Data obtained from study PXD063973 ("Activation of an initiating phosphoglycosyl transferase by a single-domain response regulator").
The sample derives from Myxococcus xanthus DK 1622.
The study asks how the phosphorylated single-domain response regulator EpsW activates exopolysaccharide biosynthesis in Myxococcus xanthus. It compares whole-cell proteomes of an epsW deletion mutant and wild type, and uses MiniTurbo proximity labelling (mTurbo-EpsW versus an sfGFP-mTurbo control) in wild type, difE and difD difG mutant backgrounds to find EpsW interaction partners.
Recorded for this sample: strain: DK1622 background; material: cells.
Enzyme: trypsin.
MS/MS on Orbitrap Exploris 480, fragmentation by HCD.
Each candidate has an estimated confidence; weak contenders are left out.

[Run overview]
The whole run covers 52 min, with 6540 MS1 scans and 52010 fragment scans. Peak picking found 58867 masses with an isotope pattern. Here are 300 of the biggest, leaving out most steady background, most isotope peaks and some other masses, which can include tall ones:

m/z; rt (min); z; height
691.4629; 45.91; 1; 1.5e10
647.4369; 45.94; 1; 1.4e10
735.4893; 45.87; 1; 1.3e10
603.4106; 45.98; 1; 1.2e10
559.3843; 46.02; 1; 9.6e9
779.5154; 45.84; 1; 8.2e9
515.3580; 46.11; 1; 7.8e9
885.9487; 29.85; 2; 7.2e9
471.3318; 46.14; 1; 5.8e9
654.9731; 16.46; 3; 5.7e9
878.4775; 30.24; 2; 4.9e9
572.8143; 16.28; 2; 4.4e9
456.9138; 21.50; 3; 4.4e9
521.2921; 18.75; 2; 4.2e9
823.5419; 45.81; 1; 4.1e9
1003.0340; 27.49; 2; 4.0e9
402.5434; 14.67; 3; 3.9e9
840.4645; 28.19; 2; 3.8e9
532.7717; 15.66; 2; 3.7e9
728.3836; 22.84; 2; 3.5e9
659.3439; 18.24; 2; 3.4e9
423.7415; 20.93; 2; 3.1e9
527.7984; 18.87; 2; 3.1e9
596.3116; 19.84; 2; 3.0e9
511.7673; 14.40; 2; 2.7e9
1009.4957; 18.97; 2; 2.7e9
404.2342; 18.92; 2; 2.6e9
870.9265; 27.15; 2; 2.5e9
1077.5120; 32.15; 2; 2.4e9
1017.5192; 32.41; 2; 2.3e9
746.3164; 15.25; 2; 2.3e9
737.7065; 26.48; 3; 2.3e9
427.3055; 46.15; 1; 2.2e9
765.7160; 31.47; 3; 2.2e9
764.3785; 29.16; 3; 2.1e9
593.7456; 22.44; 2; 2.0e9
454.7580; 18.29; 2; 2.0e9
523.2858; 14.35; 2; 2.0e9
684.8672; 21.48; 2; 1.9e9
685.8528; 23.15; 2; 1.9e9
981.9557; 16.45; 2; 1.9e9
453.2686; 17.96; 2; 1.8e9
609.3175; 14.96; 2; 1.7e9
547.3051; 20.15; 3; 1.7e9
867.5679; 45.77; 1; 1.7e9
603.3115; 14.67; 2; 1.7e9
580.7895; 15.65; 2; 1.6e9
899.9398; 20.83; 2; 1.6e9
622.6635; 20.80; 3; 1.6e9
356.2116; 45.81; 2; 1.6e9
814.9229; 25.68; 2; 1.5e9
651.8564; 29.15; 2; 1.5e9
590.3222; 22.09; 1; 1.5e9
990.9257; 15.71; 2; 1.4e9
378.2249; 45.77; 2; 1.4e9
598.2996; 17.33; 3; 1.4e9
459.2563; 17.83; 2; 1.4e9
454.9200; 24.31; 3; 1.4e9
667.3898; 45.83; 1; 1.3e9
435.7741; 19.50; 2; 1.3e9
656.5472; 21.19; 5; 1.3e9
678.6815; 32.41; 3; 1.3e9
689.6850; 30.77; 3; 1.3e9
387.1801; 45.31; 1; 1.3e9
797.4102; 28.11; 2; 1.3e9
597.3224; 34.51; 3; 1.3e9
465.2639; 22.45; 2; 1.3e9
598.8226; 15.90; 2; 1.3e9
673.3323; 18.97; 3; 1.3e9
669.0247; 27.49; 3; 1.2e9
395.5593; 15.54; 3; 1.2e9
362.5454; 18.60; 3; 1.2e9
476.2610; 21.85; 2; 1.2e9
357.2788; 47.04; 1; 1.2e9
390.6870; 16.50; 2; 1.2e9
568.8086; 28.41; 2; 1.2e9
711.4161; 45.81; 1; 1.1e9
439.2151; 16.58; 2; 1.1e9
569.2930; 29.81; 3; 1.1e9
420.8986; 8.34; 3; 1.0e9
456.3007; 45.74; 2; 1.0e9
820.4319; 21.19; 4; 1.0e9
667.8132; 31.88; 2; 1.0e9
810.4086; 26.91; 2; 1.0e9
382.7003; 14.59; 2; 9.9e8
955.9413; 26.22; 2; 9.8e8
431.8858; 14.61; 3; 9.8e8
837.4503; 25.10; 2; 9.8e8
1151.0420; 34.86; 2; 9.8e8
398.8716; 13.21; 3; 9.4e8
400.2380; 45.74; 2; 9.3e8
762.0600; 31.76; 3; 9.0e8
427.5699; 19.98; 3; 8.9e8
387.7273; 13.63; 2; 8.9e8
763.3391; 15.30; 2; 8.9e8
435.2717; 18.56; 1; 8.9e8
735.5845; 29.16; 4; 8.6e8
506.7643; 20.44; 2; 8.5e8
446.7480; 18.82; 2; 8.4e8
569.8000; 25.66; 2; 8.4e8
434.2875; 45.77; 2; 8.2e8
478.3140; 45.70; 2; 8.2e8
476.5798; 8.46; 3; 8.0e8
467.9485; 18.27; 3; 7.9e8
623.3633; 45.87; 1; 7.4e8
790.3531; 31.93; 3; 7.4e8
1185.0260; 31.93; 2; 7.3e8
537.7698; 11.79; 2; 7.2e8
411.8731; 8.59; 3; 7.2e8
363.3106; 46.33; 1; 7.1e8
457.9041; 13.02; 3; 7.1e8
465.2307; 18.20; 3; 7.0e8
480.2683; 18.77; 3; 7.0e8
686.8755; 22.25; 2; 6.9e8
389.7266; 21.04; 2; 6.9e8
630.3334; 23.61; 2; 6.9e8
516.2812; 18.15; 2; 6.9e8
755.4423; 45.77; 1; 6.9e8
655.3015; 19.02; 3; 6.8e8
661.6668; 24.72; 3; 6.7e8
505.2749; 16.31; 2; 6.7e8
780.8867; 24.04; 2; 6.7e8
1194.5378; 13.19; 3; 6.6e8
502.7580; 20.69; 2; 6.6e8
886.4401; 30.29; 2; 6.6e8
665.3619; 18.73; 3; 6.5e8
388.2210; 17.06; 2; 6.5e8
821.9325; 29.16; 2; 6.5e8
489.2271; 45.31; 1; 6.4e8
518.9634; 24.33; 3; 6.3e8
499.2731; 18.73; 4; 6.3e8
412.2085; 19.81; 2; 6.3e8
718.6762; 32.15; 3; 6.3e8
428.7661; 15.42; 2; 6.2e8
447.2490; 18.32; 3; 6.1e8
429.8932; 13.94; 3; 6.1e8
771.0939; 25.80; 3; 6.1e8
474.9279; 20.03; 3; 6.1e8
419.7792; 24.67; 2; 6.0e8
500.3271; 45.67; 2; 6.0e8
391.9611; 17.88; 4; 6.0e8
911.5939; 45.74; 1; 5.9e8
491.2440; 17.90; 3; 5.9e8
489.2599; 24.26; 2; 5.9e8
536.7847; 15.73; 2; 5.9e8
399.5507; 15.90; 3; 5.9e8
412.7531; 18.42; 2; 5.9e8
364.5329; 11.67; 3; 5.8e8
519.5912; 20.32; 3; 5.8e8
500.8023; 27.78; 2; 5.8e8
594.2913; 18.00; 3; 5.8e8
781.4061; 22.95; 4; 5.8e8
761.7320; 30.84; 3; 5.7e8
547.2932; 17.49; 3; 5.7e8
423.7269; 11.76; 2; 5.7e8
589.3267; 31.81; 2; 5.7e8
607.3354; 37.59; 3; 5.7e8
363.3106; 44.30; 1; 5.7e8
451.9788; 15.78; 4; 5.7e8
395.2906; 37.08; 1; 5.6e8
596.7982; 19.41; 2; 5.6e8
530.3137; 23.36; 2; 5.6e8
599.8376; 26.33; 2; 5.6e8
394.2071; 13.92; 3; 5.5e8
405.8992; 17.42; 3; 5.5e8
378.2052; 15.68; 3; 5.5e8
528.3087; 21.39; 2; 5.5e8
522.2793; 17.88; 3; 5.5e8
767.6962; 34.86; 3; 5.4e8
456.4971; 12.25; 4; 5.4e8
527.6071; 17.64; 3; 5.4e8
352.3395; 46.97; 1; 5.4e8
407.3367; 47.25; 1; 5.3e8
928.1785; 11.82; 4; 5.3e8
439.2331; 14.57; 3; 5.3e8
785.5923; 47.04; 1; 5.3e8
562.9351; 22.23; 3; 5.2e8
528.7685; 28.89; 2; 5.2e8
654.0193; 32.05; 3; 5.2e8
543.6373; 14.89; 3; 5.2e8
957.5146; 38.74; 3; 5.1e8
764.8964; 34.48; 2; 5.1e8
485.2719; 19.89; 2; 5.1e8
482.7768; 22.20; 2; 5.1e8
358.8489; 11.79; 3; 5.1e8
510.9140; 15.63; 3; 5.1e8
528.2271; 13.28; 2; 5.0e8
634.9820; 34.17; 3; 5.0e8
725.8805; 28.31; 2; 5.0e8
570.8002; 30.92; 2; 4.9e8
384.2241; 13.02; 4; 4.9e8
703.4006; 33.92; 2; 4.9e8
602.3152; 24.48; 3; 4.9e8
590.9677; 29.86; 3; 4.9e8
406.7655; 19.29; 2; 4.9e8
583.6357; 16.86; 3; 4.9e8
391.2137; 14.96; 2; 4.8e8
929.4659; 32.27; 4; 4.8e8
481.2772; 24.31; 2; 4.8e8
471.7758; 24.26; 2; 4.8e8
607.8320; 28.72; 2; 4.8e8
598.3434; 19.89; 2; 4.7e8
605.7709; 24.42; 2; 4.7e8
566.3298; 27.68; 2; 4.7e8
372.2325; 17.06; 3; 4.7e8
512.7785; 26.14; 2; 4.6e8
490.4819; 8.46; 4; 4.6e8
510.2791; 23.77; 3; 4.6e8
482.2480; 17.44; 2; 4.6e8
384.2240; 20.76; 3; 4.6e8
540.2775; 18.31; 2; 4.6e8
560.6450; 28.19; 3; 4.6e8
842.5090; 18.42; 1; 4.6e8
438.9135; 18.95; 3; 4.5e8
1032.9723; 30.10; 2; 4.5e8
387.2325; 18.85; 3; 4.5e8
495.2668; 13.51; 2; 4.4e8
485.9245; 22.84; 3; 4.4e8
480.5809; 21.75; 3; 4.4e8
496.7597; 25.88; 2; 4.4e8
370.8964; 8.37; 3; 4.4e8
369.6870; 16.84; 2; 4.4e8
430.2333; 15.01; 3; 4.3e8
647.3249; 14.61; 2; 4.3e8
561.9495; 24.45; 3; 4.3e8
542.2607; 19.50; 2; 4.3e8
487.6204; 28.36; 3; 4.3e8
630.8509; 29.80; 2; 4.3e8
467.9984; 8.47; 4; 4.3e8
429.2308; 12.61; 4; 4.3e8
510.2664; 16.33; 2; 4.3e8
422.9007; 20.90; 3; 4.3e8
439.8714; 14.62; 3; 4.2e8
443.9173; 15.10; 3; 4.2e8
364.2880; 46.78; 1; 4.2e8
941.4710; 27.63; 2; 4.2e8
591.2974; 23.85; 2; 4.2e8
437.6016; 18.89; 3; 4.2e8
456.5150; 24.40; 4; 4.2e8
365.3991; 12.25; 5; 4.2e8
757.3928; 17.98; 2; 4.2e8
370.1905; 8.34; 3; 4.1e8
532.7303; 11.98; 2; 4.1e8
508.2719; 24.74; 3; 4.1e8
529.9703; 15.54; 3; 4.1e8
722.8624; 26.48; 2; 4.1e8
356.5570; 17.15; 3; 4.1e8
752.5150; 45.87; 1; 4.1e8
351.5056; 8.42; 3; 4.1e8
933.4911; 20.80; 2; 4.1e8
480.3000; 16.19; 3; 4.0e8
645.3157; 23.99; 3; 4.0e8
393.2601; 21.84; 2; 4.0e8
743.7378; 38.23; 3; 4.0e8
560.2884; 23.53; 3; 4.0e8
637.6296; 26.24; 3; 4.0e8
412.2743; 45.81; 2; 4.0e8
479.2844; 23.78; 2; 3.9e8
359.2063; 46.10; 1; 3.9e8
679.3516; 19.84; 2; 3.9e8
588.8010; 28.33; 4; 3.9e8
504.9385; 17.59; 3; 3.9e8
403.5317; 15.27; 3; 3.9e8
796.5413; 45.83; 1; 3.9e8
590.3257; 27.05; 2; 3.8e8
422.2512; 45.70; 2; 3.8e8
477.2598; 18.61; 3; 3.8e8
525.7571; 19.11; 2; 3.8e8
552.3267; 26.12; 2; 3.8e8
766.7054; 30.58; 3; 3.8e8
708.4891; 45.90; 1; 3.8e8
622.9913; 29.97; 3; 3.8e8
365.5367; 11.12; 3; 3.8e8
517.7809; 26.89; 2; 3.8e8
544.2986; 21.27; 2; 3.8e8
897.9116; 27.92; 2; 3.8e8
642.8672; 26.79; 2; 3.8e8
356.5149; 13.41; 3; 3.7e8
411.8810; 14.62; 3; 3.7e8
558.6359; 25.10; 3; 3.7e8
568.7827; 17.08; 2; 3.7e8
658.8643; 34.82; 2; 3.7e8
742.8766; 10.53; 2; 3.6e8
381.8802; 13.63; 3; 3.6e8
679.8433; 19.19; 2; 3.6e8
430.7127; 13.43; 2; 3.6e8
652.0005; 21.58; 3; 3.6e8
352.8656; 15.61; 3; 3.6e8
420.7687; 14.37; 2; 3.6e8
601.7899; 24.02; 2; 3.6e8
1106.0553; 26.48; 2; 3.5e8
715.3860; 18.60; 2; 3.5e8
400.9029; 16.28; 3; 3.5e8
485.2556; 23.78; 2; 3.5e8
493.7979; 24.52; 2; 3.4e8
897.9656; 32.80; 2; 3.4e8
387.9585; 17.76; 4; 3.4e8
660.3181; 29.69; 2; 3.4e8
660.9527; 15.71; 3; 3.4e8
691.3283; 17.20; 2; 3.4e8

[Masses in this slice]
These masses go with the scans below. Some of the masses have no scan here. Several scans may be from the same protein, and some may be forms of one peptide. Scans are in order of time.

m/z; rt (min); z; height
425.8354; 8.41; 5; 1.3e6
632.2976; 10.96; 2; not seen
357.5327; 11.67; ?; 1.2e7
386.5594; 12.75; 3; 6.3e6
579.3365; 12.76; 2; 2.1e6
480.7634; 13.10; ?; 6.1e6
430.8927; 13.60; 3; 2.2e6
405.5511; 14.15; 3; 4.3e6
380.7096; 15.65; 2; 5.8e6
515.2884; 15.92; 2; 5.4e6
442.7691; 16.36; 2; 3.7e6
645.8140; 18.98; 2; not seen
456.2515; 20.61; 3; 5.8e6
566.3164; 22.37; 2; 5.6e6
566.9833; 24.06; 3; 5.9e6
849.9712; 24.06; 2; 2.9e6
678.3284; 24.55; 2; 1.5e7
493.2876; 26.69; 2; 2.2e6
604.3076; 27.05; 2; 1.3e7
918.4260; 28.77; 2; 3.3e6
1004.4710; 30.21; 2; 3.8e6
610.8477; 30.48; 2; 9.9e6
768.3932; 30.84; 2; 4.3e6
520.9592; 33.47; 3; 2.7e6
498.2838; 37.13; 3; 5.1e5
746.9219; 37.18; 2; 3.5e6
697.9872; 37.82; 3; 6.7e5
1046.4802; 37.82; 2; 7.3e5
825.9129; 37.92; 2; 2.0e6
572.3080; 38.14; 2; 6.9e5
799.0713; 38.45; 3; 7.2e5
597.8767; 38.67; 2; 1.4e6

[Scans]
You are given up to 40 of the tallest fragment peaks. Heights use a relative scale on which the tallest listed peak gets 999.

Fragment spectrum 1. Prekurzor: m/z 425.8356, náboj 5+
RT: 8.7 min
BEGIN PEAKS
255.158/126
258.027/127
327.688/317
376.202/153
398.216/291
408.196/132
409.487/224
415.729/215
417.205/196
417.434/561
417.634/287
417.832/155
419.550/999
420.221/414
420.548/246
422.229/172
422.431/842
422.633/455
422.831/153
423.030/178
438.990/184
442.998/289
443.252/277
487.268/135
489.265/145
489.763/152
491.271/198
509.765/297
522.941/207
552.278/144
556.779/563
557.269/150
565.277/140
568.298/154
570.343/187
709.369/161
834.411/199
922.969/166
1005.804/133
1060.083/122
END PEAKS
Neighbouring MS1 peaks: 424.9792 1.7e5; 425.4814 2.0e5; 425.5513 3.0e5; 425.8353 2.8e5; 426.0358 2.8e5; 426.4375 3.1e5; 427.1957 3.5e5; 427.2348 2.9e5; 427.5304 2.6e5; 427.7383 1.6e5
Candidates, best first: no peptide assigned

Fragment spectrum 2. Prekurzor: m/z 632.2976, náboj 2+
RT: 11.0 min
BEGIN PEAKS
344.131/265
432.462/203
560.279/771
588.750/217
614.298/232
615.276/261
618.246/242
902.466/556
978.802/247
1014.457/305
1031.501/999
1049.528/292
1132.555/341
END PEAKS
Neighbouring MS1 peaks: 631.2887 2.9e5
Candidates, best first:
1. MTEQQQELEK (prob. 0.90)
From: Uncharacterized protein (MXAN_4430, Q1D422)
Fragment matches: y7 (902.466), y8 (1031.501), y9 (1132.555), b5 (618.246), y8-17 (1014.457), b3-18 (344.131)

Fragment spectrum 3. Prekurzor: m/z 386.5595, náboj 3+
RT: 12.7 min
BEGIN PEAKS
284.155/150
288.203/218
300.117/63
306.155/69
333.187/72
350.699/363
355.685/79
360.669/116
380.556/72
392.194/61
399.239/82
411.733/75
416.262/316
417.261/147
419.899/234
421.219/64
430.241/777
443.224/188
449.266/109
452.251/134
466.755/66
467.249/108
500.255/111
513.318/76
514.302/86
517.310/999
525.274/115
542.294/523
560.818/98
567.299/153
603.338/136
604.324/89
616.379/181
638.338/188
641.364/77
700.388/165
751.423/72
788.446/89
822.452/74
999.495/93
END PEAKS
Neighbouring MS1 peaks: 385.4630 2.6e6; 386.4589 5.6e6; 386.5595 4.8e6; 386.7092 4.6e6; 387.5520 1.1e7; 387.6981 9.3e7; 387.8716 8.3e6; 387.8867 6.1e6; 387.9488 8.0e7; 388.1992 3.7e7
Candidates, best first:
1. KNAEVVTQIR (prob. 0.99)
From: Uncharacterized protein (MXAN_4430, Q1D422)
Fragment matches: y2 (288.203), y3 (416.262), y4 (517.310), y5 (616.379), b4 (443.224), b5 (542.294), b6 (641.364), y3-17 (399.239), y8-18^2+ (449.266), a5 (514.302), parent-18^3+ (380.556)
Another precursor seems to contribute: STPHAVQALAHPASR [z=4] - y3 (333.187), y4 (430.241), y5 (567.299), y6 (638.338), y7 (751.423)

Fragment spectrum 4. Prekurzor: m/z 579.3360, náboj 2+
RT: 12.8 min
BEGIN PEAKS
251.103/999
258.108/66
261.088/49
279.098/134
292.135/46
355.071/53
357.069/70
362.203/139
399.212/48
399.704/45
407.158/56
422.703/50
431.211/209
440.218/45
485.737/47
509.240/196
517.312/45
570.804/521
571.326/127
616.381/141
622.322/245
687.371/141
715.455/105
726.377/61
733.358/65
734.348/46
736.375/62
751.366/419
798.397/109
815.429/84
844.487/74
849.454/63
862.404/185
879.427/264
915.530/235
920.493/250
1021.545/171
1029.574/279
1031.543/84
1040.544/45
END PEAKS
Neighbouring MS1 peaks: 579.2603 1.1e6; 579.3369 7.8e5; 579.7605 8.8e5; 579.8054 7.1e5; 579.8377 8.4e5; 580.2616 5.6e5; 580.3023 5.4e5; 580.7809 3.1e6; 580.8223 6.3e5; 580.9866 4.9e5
Candidates, best first:
1. KNAEVVTQIR (prob. 0.90)
From: Uncharacterized protein (MXAN_4430, Q1D422)
Fragment matches: y4 (517.312), y5 (616.381), y6 (715.455), y7 (844.487), y8 (915.530), y9 (1029.574)
Another precursor seems to contribute: DYQELM(+15.99)NTK [z=2] - b2 (279.098), y3 (362.203), b3 (407.158), y4 (509.240), y5 (622.322), y6 (751.366), y7 (879.427)

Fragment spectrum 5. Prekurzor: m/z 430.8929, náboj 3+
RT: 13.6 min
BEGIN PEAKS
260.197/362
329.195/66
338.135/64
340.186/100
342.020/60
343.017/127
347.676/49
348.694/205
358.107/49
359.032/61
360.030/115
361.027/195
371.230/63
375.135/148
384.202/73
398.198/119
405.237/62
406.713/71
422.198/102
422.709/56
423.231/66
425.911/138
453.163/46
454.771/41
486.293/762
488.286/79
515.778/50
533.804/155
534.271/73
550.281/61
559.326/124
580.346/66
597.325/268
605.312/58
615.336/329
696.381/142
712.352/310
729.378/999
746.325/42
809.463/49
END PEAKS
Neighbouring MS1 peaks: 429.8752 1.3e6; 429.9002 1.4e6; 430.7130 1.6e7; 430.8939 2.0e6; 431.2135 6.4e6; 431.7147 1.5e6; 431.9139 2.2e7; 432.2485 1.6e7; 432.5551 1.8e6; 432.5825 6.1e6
Candidates, best first:
1. KLNAQMAAMQGK (prob. 0.60)
From: SCP-2 sterol transfer family protein (MXAN_2963, Q1D851), if the peptide is right
Fragment matches: y5 (534.271), y6 (605.312)
Another precursor seems to contribute: MNEPEIK [z=2] - y2 (260.197), b3 (375.135), y4 (486.293), y5 (615.336), y6 (729.378)

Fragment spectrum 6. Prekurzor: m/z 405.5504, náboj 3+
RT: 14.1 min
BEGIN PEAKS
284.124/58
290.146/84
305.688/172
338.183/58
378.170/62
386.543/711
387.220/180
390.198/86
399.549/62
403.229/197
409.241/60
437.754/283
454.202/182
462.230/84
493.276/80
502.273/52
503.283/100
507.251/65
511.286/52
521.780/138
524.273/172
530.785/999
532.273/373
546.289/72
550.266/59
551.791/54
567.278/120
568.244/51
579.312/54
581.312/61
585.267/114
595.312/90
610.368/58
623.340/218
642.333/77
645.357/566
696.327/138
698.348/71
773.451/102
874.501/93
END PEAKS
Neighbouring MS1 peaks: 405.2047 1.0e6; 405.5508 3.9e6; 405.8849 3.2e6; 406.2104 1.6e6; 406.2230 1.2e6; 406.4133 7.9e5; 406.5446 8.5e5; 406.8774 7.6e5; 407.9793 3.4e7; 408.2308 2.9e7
Candidates, best first:
1. GPGETKLEIDR (prob. 0.99)
From: GTPase HflX (hflX, Q1DCL0)
Fragment matches: y2 (290.146), y3 (403.229), y4 (532.273), y5 (645.357), y6 (773.451), y7 (874.501), y7^2+ (437.754), y8^2+ (502.273), y9^2+ (530.785), y10^2+ (579.312), y10^3+ (386.543), y9-18^2+ (521.780), parent-18^3+ (399.549), internal-PGE (284.124)

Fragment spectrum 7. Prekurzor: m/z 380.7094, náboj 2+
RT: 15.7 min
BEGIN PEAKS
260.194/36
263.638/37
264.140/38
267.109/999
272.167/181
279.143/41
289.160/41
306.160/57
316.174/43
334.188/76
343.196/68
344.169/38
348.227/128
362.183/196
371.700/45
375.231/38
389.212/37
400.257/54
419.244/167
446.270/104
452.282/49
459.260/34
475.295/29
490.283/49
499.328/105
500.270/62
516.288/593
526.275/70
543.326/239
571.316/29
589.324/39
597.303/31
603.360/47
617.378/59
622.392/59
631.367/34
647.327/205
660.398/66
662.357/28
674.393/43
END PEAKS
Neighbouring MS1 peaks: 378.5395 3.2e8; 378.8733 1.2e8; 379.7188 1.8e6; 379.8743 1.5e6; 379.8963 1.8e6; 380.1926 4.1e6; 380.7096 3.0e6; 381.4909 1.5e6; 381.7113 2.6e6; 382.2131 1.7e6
Candidates, best first:
1. LMGGIGGR (prob. 0.98)
From: GTPase HflX (hflX, Q1DCL0)
Fragment matches: y3 (289.160), y5 (459.260), y6 (516.288), y7 (647.327), parent-18^2+ (371.700)

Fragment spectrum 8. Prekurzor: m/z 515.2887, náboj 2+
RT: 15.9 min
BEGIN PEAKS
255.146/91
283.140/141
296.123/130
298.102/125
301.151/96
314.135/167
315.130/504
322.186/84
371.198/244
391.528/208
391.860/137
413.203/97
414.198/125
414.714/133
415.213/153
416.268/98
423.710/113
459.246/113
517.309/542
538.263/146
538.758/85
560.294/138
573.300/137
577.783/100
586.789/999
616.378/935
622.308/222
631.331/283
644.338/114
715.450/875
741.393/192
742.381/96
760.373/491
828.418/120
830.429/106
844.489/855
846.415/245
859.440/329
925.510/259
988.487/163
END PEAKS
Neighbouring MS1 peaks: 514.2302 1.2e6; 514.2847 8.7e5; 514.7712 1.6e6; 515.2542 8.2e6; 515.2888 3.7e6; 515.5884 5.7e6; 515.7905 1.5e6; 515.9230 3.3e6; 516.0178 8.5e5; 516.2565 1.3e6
Compared with scan 3, the neutral mass is about 128.09 Da lighter. Shared peaks include that scan's y4 and y5. Moved by the same mass: that scan's b4 to 315.130 (b3 here), b5 to 414.198 (b4 here).
Candidates, best first:
1. NAEVVTQIR (prob. 0.99)
From: Uncharacterized protein (MXAN_4430, Q1D422)
Fragment matches: y4 (517.309), y5 (616.378), y6 (715.450), y7 (844.489), b3 (315.130), b4 (414.198), b3-17 (298.102)
Another precursor seems to contribute: AASAAPSEVEATHFR [z=3] - b4 (301.151), y2 (322.186), y3 (459.246), y4 (560.294), y5 (631.331), y6 (760.373), y7 (859.440), y8 (988.487)

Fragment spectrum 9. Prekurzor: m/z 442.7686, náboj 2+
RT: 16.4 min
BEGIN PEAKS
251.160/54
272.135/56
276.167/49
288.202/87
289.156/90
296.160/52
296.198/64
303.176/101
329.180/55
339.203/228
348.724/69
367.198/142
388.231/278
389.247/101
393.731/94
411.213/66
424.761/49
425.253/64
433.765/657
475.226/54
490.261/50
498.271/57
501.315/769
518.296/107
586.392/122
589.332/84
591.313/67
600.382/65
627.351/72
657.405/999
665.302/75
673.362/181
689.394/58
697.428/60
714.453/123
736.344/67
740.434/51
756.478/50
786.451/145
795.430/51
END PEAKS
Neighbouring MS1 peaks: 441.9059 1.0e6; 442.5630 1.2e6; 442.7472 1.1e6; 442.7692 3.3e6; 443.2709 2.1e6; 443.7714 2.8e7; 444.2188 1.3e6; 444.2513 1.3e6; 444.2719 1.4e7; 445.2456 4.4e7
Candidates, best first:
1. QVGVLVNR (prob. 0.99)
From: GTPase HflX (hflX, Q1DCL0)
Fragment matches: y3 (388.231), y4 (501.315), y4^2+ (251.160), y5 (600.382), y6 (657.405), y7 (756.478), y2-17 (272.135), b4-17 (367.198), parent-18^2+ (433.765)
Another precursor seems to contribute: VLREELVNAASK [z=3] - y5 (490.261), y6 (589.332), b5 (627.351), b6 (740.434)

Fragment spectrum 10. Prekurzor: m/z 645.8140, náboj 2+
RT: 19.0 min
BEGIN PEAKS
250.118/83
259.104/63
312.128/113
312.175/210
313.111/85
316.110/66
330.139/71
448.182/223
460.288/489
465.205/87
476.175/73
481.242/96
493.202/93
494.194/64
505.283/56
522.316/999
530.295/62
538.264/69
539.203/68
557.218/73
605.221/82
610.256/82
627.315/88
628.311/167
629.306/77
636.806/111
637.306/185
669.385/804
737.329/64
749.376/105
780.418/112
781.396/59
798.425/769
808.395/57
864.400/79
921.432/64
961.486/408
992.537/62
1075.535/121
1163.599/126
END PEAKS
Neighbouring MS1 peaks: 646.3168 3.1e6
Candidates, best first:
1. AGSNYEFPIHR (prob. 0.99)
From: Uncharacterized protein (MXAN_4430, Q1D422)
Fragment matches: y2 (312.175), y4 (522.316), y5 (669.385), y6 (798.425), y7 (961.486), y7^2+ (481.242), y8 (1075.535), y8^2+ (538.264), b4 (330.139), b5 (493.202), y4-17 (505.283), y6-18 (780.418), y6-17 (781.396), b4-18 (312.128), b4-17 (313.111), b5-17 (476.175), b6-17 (605.221), a5 (465.205), parent-18^2+ (636.806), parent-17^2+ (637.306), internal-GSN (259.104)

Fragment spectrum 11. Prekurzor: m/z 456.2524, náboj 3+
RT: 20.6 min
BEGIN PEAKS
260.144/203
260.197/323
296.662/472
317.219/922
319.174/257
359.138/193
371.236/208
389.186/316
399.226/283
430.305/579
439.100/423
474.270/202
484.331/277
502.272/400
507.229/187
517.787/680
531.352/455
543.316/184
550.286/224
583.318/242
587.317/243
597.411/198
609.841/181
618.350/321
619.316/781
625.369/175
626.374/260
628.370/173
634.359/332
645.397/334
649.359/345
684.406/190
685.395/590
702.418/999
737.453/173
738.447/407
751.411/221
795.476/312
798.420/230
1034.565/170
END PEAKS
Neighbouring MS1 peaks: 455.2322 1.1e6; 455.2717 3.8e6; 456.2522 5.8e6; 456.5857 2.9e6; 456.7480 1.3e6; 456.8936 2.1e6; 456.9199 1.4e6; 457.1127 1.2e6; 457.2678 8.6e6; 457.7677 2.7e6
Candidates, best first:
1. MKEIYGNTLGLK (prob. 0.99)
From: GTPase HflX (hflX, Q1DCL0)
Fragment matches: y2 (260.197), y3 (317.219), y4 (430.305), y5 (531.352), y6 (645.397), y7 (702.418), y11^2+ (618.350), b2 (260.144), b3 (389.186), b4 (502.272), y6-17 (628.370), y7-18 (684.406), y7-17 (685.395), y11-17^2+ (609.841)

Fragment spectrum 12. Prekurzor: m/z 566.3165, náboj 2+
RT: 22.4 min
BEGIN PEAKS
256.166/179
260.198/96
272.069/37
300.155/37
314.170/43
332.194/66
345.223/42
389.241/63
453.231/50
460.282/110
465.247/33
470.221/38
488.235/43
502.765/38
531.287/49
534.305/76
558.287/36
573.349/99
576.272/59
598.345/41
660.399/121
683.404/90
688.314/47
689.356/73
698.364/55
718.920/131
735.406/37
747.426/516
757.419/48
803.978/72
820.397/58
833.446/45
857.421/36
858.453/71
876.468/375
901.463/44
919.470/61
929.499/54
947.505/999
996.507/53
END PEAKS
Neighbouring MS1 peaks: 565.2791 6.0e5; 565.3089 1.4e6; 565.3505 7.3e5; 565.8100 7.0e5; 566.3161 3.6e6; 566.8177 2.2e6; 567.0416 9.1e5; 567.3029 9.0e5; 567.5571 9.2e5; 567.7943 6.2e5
Candidates, best first:
1. ALAESSLAELK (prob. 0.99)
From: GTPase HflX (hflX, Q1DCL0)
Fragment matches: y2 (260.198), y3 (389.241), y4 (460.282), y6 (660.399), y7 (747.426), y8 (876.468), y9 (947.505), b3 (256.166), y8-18 (858.453), y9-18 (929.499), y9-18^2+ (465.247), internal-LAE (314.170)

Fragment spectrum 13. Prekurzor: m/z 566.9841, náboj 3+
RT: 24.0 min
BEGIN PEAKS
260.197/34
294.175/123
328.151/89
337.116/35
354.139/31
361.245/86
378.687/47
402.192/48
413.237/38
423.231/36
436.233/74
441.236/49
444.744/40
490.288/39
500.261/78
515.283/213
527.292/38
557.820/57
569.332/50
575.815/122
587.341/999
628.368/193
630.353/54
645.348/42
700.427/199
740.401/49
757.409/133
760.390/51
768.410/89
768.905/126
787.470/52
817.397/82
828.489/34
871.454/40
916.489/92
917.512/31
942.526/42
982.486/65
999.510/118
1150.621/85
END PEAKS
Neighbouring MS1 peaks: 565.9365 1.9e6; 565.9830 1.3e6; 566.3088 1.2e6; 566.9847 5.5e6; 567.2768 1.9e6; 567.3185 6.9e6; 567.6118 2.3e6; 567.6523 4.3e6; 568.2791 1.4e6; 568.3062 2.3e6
Candidates, best first:
1. SAKDIIENQIPETLK (prob. 0.90)
From: SCP-2 sterol transfer family protein (MXAN_2963, Q1D851)
Fragment matches: y2 (260.197), y3 (361.245), y4 (490.288), y5 (587.341), y5^2+ (294.175), y6 (700.427), y7 (828.489), y8 (942.526), b5 (515.283), b6 (628.368), b7 (757.409), b8 (871.454), b8^2+ (436.233), b9 (999.510), b9^2+ (500.261), y5-18 (569.332), b9-17 (982.486), b14-17^2+ (768.410), internal-PET (328.151), internal-IPET (441.236), b14-17^2+ iso1 (768.905)

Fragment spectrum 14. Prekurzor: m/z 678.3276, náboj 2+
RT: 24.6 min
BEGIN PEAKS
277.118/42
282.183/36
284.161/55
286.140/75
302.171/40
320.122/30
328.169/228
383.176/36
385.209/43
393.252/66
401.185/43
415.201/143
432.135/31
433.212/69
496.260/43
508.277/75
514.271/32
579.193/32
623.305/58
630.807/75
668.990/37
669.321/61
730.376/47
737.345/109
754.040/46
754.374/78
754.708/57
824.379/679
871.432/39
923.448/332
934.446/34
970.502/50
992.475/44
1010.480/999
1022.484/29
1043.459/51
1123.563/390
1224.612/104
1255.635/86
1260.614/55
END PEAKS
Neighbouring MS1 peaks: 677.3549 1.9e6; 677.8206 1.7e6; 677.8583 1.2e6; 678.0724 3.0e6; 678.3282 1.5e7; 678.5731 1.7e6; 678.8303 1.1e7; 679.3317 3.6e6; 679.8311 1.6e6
Candidates, best first:
1. MTISVSNDDFVK (prob. 0.99)
From: SCP-2 sterol transfer family protein (MXAN_2963, Q1D851)
Fragment matches: y3 (393.252), y4 (508.277), y5 (623.305), y6 (737.345), y7 (824.379), y8 (923.448), y9 (1010.480), y10 (1123.563), y11 (1224.612), b4 (433.212), y9-18 (992.475), b3-18 (328.169), b4-18 (415.201), b5-18 (514.271), parent-18^2+ (669.321), internal-TIS-18 (284.161), internal-TIS (302.171), internal-SNDD (432.135)

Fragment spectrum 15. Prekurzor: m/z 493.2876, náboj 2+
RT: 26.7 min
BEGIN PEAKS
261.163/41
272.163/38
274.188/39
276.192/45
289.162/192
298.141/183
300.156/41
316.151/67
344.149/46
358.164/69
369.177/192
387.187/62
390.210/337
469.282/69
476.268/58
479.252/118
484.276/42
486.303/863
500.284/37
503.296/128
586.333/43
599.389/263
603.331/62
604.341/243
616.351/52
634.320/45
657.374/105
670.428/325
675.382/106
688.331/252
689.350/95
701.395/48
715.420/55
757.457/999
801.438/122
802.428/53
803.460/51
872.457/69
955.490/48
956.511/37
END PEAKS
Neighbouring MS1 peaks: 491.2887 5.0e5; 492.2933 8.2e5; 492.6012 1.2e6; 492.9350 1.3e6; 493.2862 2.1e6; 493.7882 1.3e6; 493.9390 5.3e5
Candidates, best first:
1. DLSALPTLR (prob. 0.99)
From: Segregation and condensation protein B (scpB, Q1D5Q1)
Fragment matches: y4 (486.303), y5 (599.389), y6 (670.428), y7 (757.457), b3 (316.151), b4 (387.187), y4-17 (469.282), b3-18 (298.141), b4-18 (369.177), internal-LSA (272.163)
Another precursor seems to contribute: KAMLEDIATLTGGR [z=3] - y3 (289.162), y4 (390.210), y5 (503.296), y6 (604.341), y7 (675.382), b6 (688.331), b8 (872.457)

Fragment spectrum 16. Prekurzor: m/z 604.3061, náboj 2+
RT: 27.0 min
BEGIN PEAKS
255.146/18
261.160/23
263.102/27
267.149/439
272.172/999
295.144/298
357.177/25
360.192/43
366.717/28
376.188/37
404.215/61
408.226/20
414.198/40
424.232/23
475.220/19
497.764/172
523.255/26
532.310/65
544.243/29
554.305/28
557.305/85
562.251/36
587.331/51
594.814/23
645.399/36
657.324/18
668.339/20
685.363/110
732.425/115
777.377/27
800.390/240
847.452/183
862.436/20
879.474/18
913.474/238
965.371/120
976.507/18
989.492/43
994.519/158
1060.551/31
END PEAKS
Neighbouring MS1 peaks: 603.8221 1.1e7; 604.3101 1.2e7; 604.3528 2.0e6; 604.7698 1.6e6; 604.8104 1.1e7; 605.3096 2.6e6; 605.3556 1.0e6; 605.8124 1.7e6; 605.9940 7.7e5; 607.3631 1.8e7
Candidates, best first:
1. FFIDQGIDPR (prob. 0.99)
From: Uncharacterized protein (MXAN_4430, Q1D422)
Fragment matches: y2 (272.172), y5 (557.305), y6 (685.363), y7 (800.390), y8 (913.474), y9 (1060.551), b2 (295.144), b3 (408.226), b4 (523.255), y2-17 (255.146), y6-17 (668.339), a2 (267.149), internal-FI (261.160), internal-IDQ (357.177), internal-FID (376.188), internal-IDQG (414.198)

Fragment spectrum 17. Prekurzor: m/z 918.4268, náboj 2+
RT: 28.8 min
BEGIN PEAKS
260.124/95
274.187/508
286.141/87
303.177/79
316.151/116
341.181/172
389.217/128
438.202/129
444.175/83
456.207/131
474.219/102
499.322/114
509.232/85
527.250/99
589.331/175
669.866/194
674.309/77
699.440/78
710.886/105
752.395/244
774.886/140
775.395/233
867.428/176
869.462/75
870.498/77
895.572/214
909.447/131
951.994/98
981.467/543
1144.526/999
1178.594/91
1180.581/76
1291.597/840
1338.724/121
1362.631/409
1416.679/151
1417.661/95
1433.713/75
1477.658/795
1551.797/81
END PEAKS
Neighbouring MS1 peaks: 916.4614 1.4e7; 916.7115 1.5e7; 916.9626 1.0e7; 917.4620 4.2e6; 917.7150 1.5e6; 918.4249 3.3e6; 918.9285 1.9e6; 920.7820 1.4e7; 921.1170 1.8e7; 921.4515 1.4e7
Candidates, best first:
1. ASTVDAFYNDYSLDVR (prob. 0.99)
From: Uncharacterized protein (MXAN_4430, Q1D422)
Fragment matches: y2 (274.187), y3 (389.217), y5 (589.331), y6 (752.395), y7 (867.428), y8 (981.467), y9 (1144.526), y10 (1291.597), y11 (1362.631), y12 (1477.658), b3 (260.124), b5 (474.219), b4-18 (341.181), b5-18 (456.207), b6-18 (527.250), b7-18 (674.309), internal-VDA (286.141), internal-TVD (316.151)

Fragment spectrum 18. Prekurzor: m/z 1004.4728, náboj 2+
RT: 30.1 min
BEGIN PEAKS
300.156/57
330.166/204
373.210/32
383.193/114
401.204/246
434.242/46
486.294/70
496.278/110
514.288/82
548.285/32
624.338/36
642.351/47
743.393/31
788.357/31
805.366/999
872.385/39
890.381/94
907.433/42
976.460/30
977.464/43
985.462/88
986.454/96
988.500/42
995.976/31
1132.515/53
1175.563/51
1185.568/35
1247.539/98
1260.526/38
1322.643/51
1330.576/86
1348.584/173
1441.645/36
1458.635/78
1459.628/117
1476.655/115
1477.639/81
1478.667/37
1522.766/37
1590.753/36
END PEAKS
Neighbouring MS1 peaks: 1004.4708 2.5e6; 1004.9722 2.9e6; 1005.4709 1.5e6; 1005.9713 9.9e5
Candidates, best first:
1. EQVESLFAQADGLAEGESK (prob. 0.60)
From: Uncharacterized protein (MXAN_1392, Q1DCH4), if the peptide is right
Fragment matches: y10 (976.460), y12 (1175.563), y13 (1322.643), y15 (1522.766), parent-17^2+ (995.976)

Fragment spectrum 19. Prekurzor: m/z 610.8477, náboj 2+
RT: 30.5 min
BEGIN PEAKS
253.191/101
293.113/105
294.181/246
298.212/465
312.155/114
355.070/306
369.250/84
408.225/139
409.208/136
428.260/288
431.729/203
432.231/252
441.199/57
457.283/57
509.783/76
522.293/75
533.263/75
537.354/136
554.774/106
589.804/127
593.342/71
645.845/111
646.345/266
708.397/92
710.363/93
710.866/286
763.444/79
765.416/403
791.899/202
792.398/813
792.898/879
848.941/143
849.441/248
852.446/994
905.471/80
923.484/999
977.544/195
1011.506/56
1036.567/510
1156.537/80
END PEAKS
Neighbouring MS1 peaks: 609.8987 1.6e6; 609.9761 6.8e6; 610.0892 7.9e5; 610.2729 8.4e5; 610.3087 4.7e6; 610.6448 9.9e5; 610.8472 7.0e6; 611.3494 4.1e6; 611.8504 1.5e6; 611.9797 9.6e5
Candidates, best first:
1. ALLASGVSLDFK (prob. 0.99)
From: Uncharacterized protein (MXAN_4430, Q1D422)
Fragment matches: y2 (294.181), y3 (409.208), y4 (522.293), y6 (708.397), y7 (765.416), y8 (852.446), y9 (923.484), y10 (1036.567), b3 (298.212), b4 (369.250), y9-18 (905.471), y10-18^2+ (509.783)

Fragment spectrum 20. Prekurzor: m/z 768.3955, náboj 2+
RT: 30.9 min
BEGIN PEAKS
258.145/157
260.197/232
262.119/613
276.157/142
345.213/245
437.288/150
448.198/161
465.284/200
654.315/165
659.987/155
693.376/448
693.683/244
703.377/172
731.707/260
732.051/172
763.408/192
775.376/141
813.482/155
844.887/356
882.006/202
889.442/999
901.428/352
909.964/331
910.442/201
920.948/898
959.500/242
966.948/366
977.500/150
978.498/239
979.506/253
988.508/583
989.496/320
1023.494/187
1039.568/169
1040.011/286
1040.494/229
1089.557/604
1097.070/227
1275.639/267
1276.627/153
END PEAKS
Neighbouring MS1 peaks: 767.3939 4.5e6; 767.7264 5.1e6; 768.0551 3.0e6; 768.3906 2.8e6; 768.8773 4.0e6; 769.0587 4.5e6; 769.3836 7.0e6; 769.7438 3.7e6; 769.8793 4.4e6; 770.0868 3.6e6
Candidates, best first: none found

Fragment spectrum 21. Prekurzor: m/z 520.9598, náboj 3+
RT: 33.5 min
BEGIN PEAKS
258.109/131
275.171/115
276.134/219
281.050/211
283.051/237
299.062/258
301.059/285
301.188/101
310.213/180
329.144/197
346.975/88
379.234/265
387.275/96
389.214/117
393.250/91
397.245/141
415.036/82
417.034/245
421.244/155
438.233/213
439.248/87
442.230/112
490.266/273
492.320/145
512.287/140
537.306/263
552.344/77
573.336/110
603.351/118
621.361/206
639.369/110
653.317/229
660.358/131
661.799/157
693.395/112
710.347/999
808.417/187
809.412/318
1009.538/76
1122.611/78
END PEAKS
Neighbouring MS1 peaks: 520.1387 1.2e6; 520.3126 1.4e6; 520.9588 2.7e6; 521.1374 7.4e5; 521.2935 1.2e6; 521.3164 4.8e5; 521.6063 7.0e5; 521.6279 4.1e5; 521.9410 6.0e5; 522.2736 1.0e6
Candidates, best first:
1. ELPVISIVGYTNAGK (prob. 0.99)
From: GTPase HflX (hflX, Q1DCL0)
Fragment matches: y3 (275.171), y4 (389.214), y5 (490.266), y6 (653.317), y7 (710.347), y8 (809.412), y10 (1009.538), y11 (1122.611), b4 (439.248), b5 (552.344), b6 (639.369), b4-18 (421.244), b6-18 (621.361), internal-LPV (310.213), internal-PVIS (397.245)
Another precursor seems to contribute: DAAAIAEIDGVVSFGK [z=3] - b3 (258.109), b4 (329.144), y4 (438.233), b5 (442.230), y5 (537.306), y7 (693.395), y8 (808.417)

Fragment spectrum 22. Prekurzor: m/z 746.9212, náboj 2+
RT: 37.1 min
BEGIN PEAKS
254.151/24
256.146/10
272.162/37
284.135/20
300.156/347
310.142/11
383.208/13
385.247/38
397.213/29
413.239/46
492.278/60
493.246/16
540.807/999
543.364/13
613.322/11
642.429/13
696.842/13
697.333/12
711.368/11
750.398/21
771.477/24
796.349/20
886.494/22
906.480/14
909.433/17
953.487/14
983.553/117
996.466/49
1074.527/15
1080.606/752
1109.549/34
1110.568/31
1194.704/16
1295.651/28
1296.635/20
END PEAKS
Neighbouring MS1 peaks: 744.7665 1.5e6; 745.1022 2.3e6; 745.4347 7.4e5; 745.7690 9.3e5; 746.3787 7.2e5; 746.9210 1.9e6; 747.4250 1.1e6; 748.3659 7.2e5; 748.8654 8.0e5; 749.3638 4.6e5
Candidates, best first:
1. ADLLPPDEVAALLR (prob. 0.99)
From: GTPase HflX (hflX, Q1DCL0)
Fragment matches: y5 (543.364), y6 (642.429), y7 (771.477), y8 (886.494), y9 (983.553), y9^2+ (492.278), y10 (1080.606), y10^2+ (540.807), b3 (300.156), b4 (413.239), a3 (272.162), a4 (385.247), internal-PPD (310.142)

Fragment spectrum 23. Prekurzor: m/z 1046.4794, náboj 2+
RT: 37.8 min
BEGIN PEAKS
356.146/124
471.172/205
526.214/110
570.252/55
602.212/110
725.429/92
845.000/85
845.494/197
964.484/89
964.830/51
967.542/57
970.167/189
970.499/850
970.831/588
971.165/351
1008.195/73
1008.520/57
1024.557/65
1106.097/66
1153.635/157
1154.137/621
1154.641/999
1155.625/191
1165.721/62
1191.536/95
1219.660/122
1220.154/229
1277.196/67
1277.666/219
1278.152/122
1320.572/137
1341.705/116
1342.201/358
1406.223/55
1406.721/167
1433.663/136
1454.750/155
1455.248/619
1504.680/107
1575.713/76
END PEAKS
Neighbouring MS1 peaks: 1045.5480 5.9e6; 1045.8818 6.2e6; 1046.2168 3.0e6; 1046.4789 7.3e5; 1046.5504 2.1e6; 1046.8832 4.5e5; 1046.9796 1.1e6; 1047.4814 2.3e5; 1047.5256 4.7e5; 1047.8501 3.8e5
Candidates, best first:
1. SAAASEAALEDLEEAMAAADR (prob. 0.90)
From: Segregation and condensation protein B (scpB, Q1D5Q1)
Fragment matches: y11 (1191.536), y12 (1320.572), y13 (1433.663), y14 (1504.680), y15 (1575.713), b7-18 (570.252)

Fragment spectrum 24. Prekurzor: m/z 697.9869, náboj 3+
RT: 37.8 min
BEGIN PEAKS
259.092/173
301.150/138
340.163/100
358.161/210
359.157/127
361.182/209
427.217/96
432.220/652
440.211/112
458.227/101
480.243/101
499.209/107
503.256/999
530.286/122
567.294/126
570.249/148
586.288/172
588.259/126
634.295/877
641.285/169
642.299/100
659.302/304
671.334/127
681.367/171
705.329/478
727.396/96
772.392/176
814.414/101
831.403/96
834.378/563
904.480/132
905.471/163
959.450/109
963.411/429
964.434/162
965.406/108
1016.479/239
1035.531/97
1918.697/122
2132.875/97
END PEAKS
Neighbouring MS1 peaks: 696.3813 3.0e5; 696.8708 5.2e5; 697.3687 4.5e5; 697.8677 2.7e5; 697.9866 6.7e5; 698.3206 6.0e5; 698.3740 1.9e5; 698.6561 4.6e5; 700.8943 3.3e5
Candidates, best first:
1. SAAASEAALEDLEEAMAAADR (prob. 0.99)
From: Segregation and condensation protein B (scpB, Q1D5Q1)
Fragment matches: y3 (361.182), y4 (432.220), y5 (503.256), y6 (634.295), y7 (705.329), y8 (834.378), y9 (963.411), b4 (301.150), b7 (588.259), b8 (659.302), b9 (772.392), b6-18 (499.209), b7-18 (570.249), b8-18 (641.285), internal-EE (259.092), internal-LED (358.161), internal-AASE (359.157)

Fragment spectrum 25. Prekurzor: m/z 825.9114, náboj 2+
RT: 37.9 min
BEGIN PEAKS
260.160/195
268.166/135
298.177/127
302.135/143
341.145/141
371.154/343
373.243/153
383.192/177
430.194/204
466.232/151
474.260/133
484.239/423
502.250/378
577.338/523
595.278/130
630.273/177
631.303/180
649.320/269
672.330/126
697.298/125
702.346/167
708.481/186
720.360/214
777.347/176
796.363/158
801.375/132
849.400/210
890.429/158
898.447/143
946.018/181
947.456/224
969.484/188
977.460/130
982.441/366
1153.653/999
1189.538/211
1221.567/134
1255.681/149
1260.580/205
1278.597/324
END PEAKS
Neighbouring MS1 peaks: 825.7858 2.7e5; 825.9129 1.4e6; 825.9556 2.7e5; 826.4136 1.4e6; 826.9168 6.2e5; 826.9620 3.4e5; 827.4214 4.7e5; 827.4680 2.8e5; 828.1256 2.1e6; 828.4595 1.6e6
Candidates, best first:
1. ADTTLFAEGATEAIGAI (prob. 0.90)
From: GTPase HflX (hflX, Q1DCL0)
Fragment matches: y3 (260.160), y4 (373.243), b5 (502.250), b6 (649.320), b7 (720.360), b8 (849.400), b10 (977.460), b13 (1278.597), b4-18 (371.154), b5-18 (484.239), b6-18 (631.303), b7-18 (702.346), b12-18 (1189.538), b13-18 (1260.580), a5 (474.260), internal-ATE (302.135)

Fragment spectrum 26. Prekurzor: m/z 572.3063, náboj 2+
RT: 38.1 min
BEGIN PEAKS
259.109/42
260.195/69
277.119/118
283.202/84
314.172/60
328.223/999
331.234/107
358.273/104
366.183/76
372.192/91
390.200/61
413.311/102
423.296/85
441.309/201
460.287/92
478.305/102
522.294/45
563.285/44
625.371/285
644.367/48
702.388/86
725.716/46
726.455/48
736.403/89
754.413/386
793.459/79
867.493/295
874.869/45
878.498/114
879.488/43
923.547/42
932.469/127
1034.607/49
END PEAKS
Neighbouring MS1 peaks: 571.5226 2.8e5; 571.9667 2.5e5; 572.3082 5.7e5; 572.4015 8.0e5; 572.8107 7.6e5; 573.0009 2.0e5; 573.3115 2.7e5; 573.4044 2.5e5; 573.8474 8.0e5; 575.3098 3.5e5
Candidates, best first:
1. EFLEFFALK (prob. 0.99)
From: Segregation and condensation protein B (scpB, Q1D5Q1)
Fragment matches: y2 (260.195), y3 (331.234), y4 (478.305), y5 (625.371), y6 (754.413), y7 (867.493), b2 (277.119), b3 (390.200), y6-18 (736.403), b2-18 (259.109), b3-18 (372.192), internal-FFA (366.183)

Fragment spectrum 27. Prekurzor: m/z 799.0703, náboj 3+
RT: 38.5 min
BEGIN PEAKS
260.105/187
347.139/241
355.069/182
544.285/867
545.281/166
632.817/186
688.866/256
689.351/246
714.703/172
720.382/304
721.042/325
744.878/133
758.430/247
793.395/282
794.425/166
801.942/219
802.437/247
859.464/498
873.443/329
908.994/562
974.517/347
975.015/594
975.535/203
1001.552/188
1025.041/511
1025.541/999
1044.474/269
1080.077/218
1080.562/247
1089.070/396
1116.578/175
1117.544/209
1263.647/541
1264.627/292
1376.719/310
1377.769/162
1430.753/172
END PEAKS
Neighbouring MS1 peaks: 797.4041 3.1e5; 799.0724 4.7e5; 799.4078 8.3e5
Candidates, best first:
1. SMQTMVDLLIFDKDLTPSQGR (prob. 0.99)
From: GTPase HflX (hflX, Q1DCL0)
Fragment matches: y5 (544.285), y7 (758.430), y8 (873.443), y9 (1001.552), y10 (1116.578), y11 (1263.647), y12 (1376.719), y12^2+ (688.866), y14^2+ (801.942), y15^2+ (859.464), y16^2+ (908.994), y17^2+ (974.517), y18^2+ (1025.041), y19^2+ (1089.070), b3 (347.139), y19-18^2+ (1080.077), y19-17^2+ (1080.562), parent-17^3+ (793.395), internal-MQ (260.105), y14^2+ iso1 (802.437), y17^2+ iso1 (975.015), y18^2+ iso1 (1025.541)

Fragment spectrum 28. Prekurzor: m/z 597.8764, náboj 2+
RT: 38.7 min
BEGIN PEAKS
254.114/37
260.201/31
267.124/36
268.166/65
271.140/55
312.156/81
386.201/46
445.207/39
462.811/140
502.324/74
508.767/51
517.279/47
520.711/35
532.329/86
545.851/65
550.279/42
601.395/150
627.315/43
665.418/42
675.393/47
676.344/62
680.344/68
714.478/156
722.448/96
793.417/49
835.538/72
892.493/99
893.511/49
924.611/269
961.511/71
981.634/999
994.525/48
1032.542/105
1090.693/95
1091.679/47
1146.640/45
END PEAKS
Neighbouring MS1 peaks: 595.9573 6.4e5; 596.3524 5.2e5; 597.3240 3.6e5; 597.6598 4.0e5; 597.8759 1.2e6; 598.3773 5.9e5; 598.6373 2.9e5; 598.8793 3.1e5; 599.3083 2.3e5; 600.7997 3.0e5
Candidates, best first:
1. NVGPLLVELLK (prob. 0.99)
From: Uncharacterized protein (MXAN_4430, Q1D422)
Fragment matches: y4 (502.324), y5 (601.395), y6 (714.478), y8 (924.611), y8^2+ (462.811), y9 (981.634), b3 (271.140), b3-17 (254.114), internal-GPL (268.166)

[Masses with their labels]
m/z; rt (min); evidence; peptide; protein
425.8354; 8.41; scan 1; unknown; -
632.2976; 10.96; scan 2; MTEQQQELEK; Uncharacterized protein (Q1D422)
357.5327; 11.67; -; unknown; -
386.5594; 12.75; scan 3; KNAEVVTQIR; Uncharacterized protein (Q1D422)
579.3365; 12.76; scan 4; KNAEVVTQIR; Uncharacterized protein (Q1D422)
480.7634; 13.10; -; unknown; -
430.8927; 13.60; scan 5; KLNAQMAAMQGK (uncertain); SCP-2 sterol transfer family protein (Q1D851), if the peptide is right
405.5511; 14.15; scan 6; GPGETKLEIDR; hflX
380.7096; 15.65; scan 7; LMGGIGGR; hflX
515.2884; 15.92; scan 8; NAEVVTQIR; Uncharacterized protein (Q1D422)
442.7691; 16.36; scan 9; QVGVLVNR; hflX
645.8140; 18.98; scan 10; AGSNYEFPIHR; Uncharacterized protein (Q1D422)
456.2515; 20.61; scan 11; MKEIYGNTLGLK; hflX
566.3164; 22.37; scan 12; ALAESSLAELK; hflX
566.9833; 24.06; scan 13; SAKDIIENQIPETLK; SCP-2 sterol transfer family protein (Q1D851)
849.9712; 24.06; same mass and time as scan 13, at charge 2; SAKDIIENQIPETLK; SCP-2 sterol transfer family protein (Q1D851)
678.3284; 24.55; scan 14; MTISVSNDDFVK; SCP-2 sterol transfer family protein (Q1D851)
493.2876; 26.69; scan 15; DLSALPTLR; scpB
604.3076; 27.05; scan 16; FFIDQGIDPR; Uncharacterized protein (Q1D422)
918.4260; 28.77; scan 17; ASTVDAFYNDYSLDVR; Uncharacterized protein (Q1D422)
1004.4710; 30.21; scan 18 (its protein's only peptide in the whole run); EQVESLFAQADGLAEGESK (uncertain); Uncharacterized protein (Q1DCH4), if the peptide is right (rests on one peptide)
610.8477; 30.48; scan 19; ALLASGVSLDFK; Uncharacterized protein (Q1D422)
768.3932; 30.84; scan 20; unknown; -
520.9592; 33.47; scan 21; ELPVISIVGYTNAGK; hflX
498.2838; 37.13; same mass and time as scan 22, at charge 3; ADLLPPDEVAALLR; hflX
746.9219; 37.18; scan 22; ADLLPPDEVAALLR; hflX
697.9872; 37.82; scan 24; SAAASEAALEDLEEAMAAADR; scpB
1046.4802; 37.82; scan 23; SAAASEAALEDLEEAMAAADR; scpB
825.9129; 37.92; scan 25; ADTTLFAEGATEAIGAI; hflX
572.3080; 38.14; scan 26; EFLEFFALK; scpB
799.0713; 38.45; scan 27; SMQTMVDLLIFDKDLTPSQGR; hflX
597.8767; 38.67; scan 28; NVGPLLVELLK; Uncharacterized protein (Q1D422)

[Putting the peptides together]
- Scans 2, 3, 4, 8, 10, 16, 17, 19 and 28: 8 peptides of Uncharacterized protein (MXAN_4430, Q1D422). These scans cover residues 1-10, 44-65, 97-107, 119-128, 149-159 and 324-339 of its 367 residues.
- Scans 6, 7, 9, 11, 12, 21, 22, 25 and 27: 9 peptides of GTPase HflX (hflX, Q1DCL0). These scans cover residues 1-12, 51-58, 201-211, 250-270, 326-344, 376-390, 499-512 and 534-550 of its 550 residues.
- Scans 13 and 14: 2 peptides of SCP-2 sterol transfer family protein (MXAN_2963, Q1D851). These scans cover residues 2-16 and 62-73 of its 107 residues. Scan 5 may belong here too.
- Scans 15, 23, 24 and 26: 3 peptides of Segregation and condensation protein B (scpB, Q1D5Q1). These scans cover residues 223-240 and 282-302 of its 329 residues.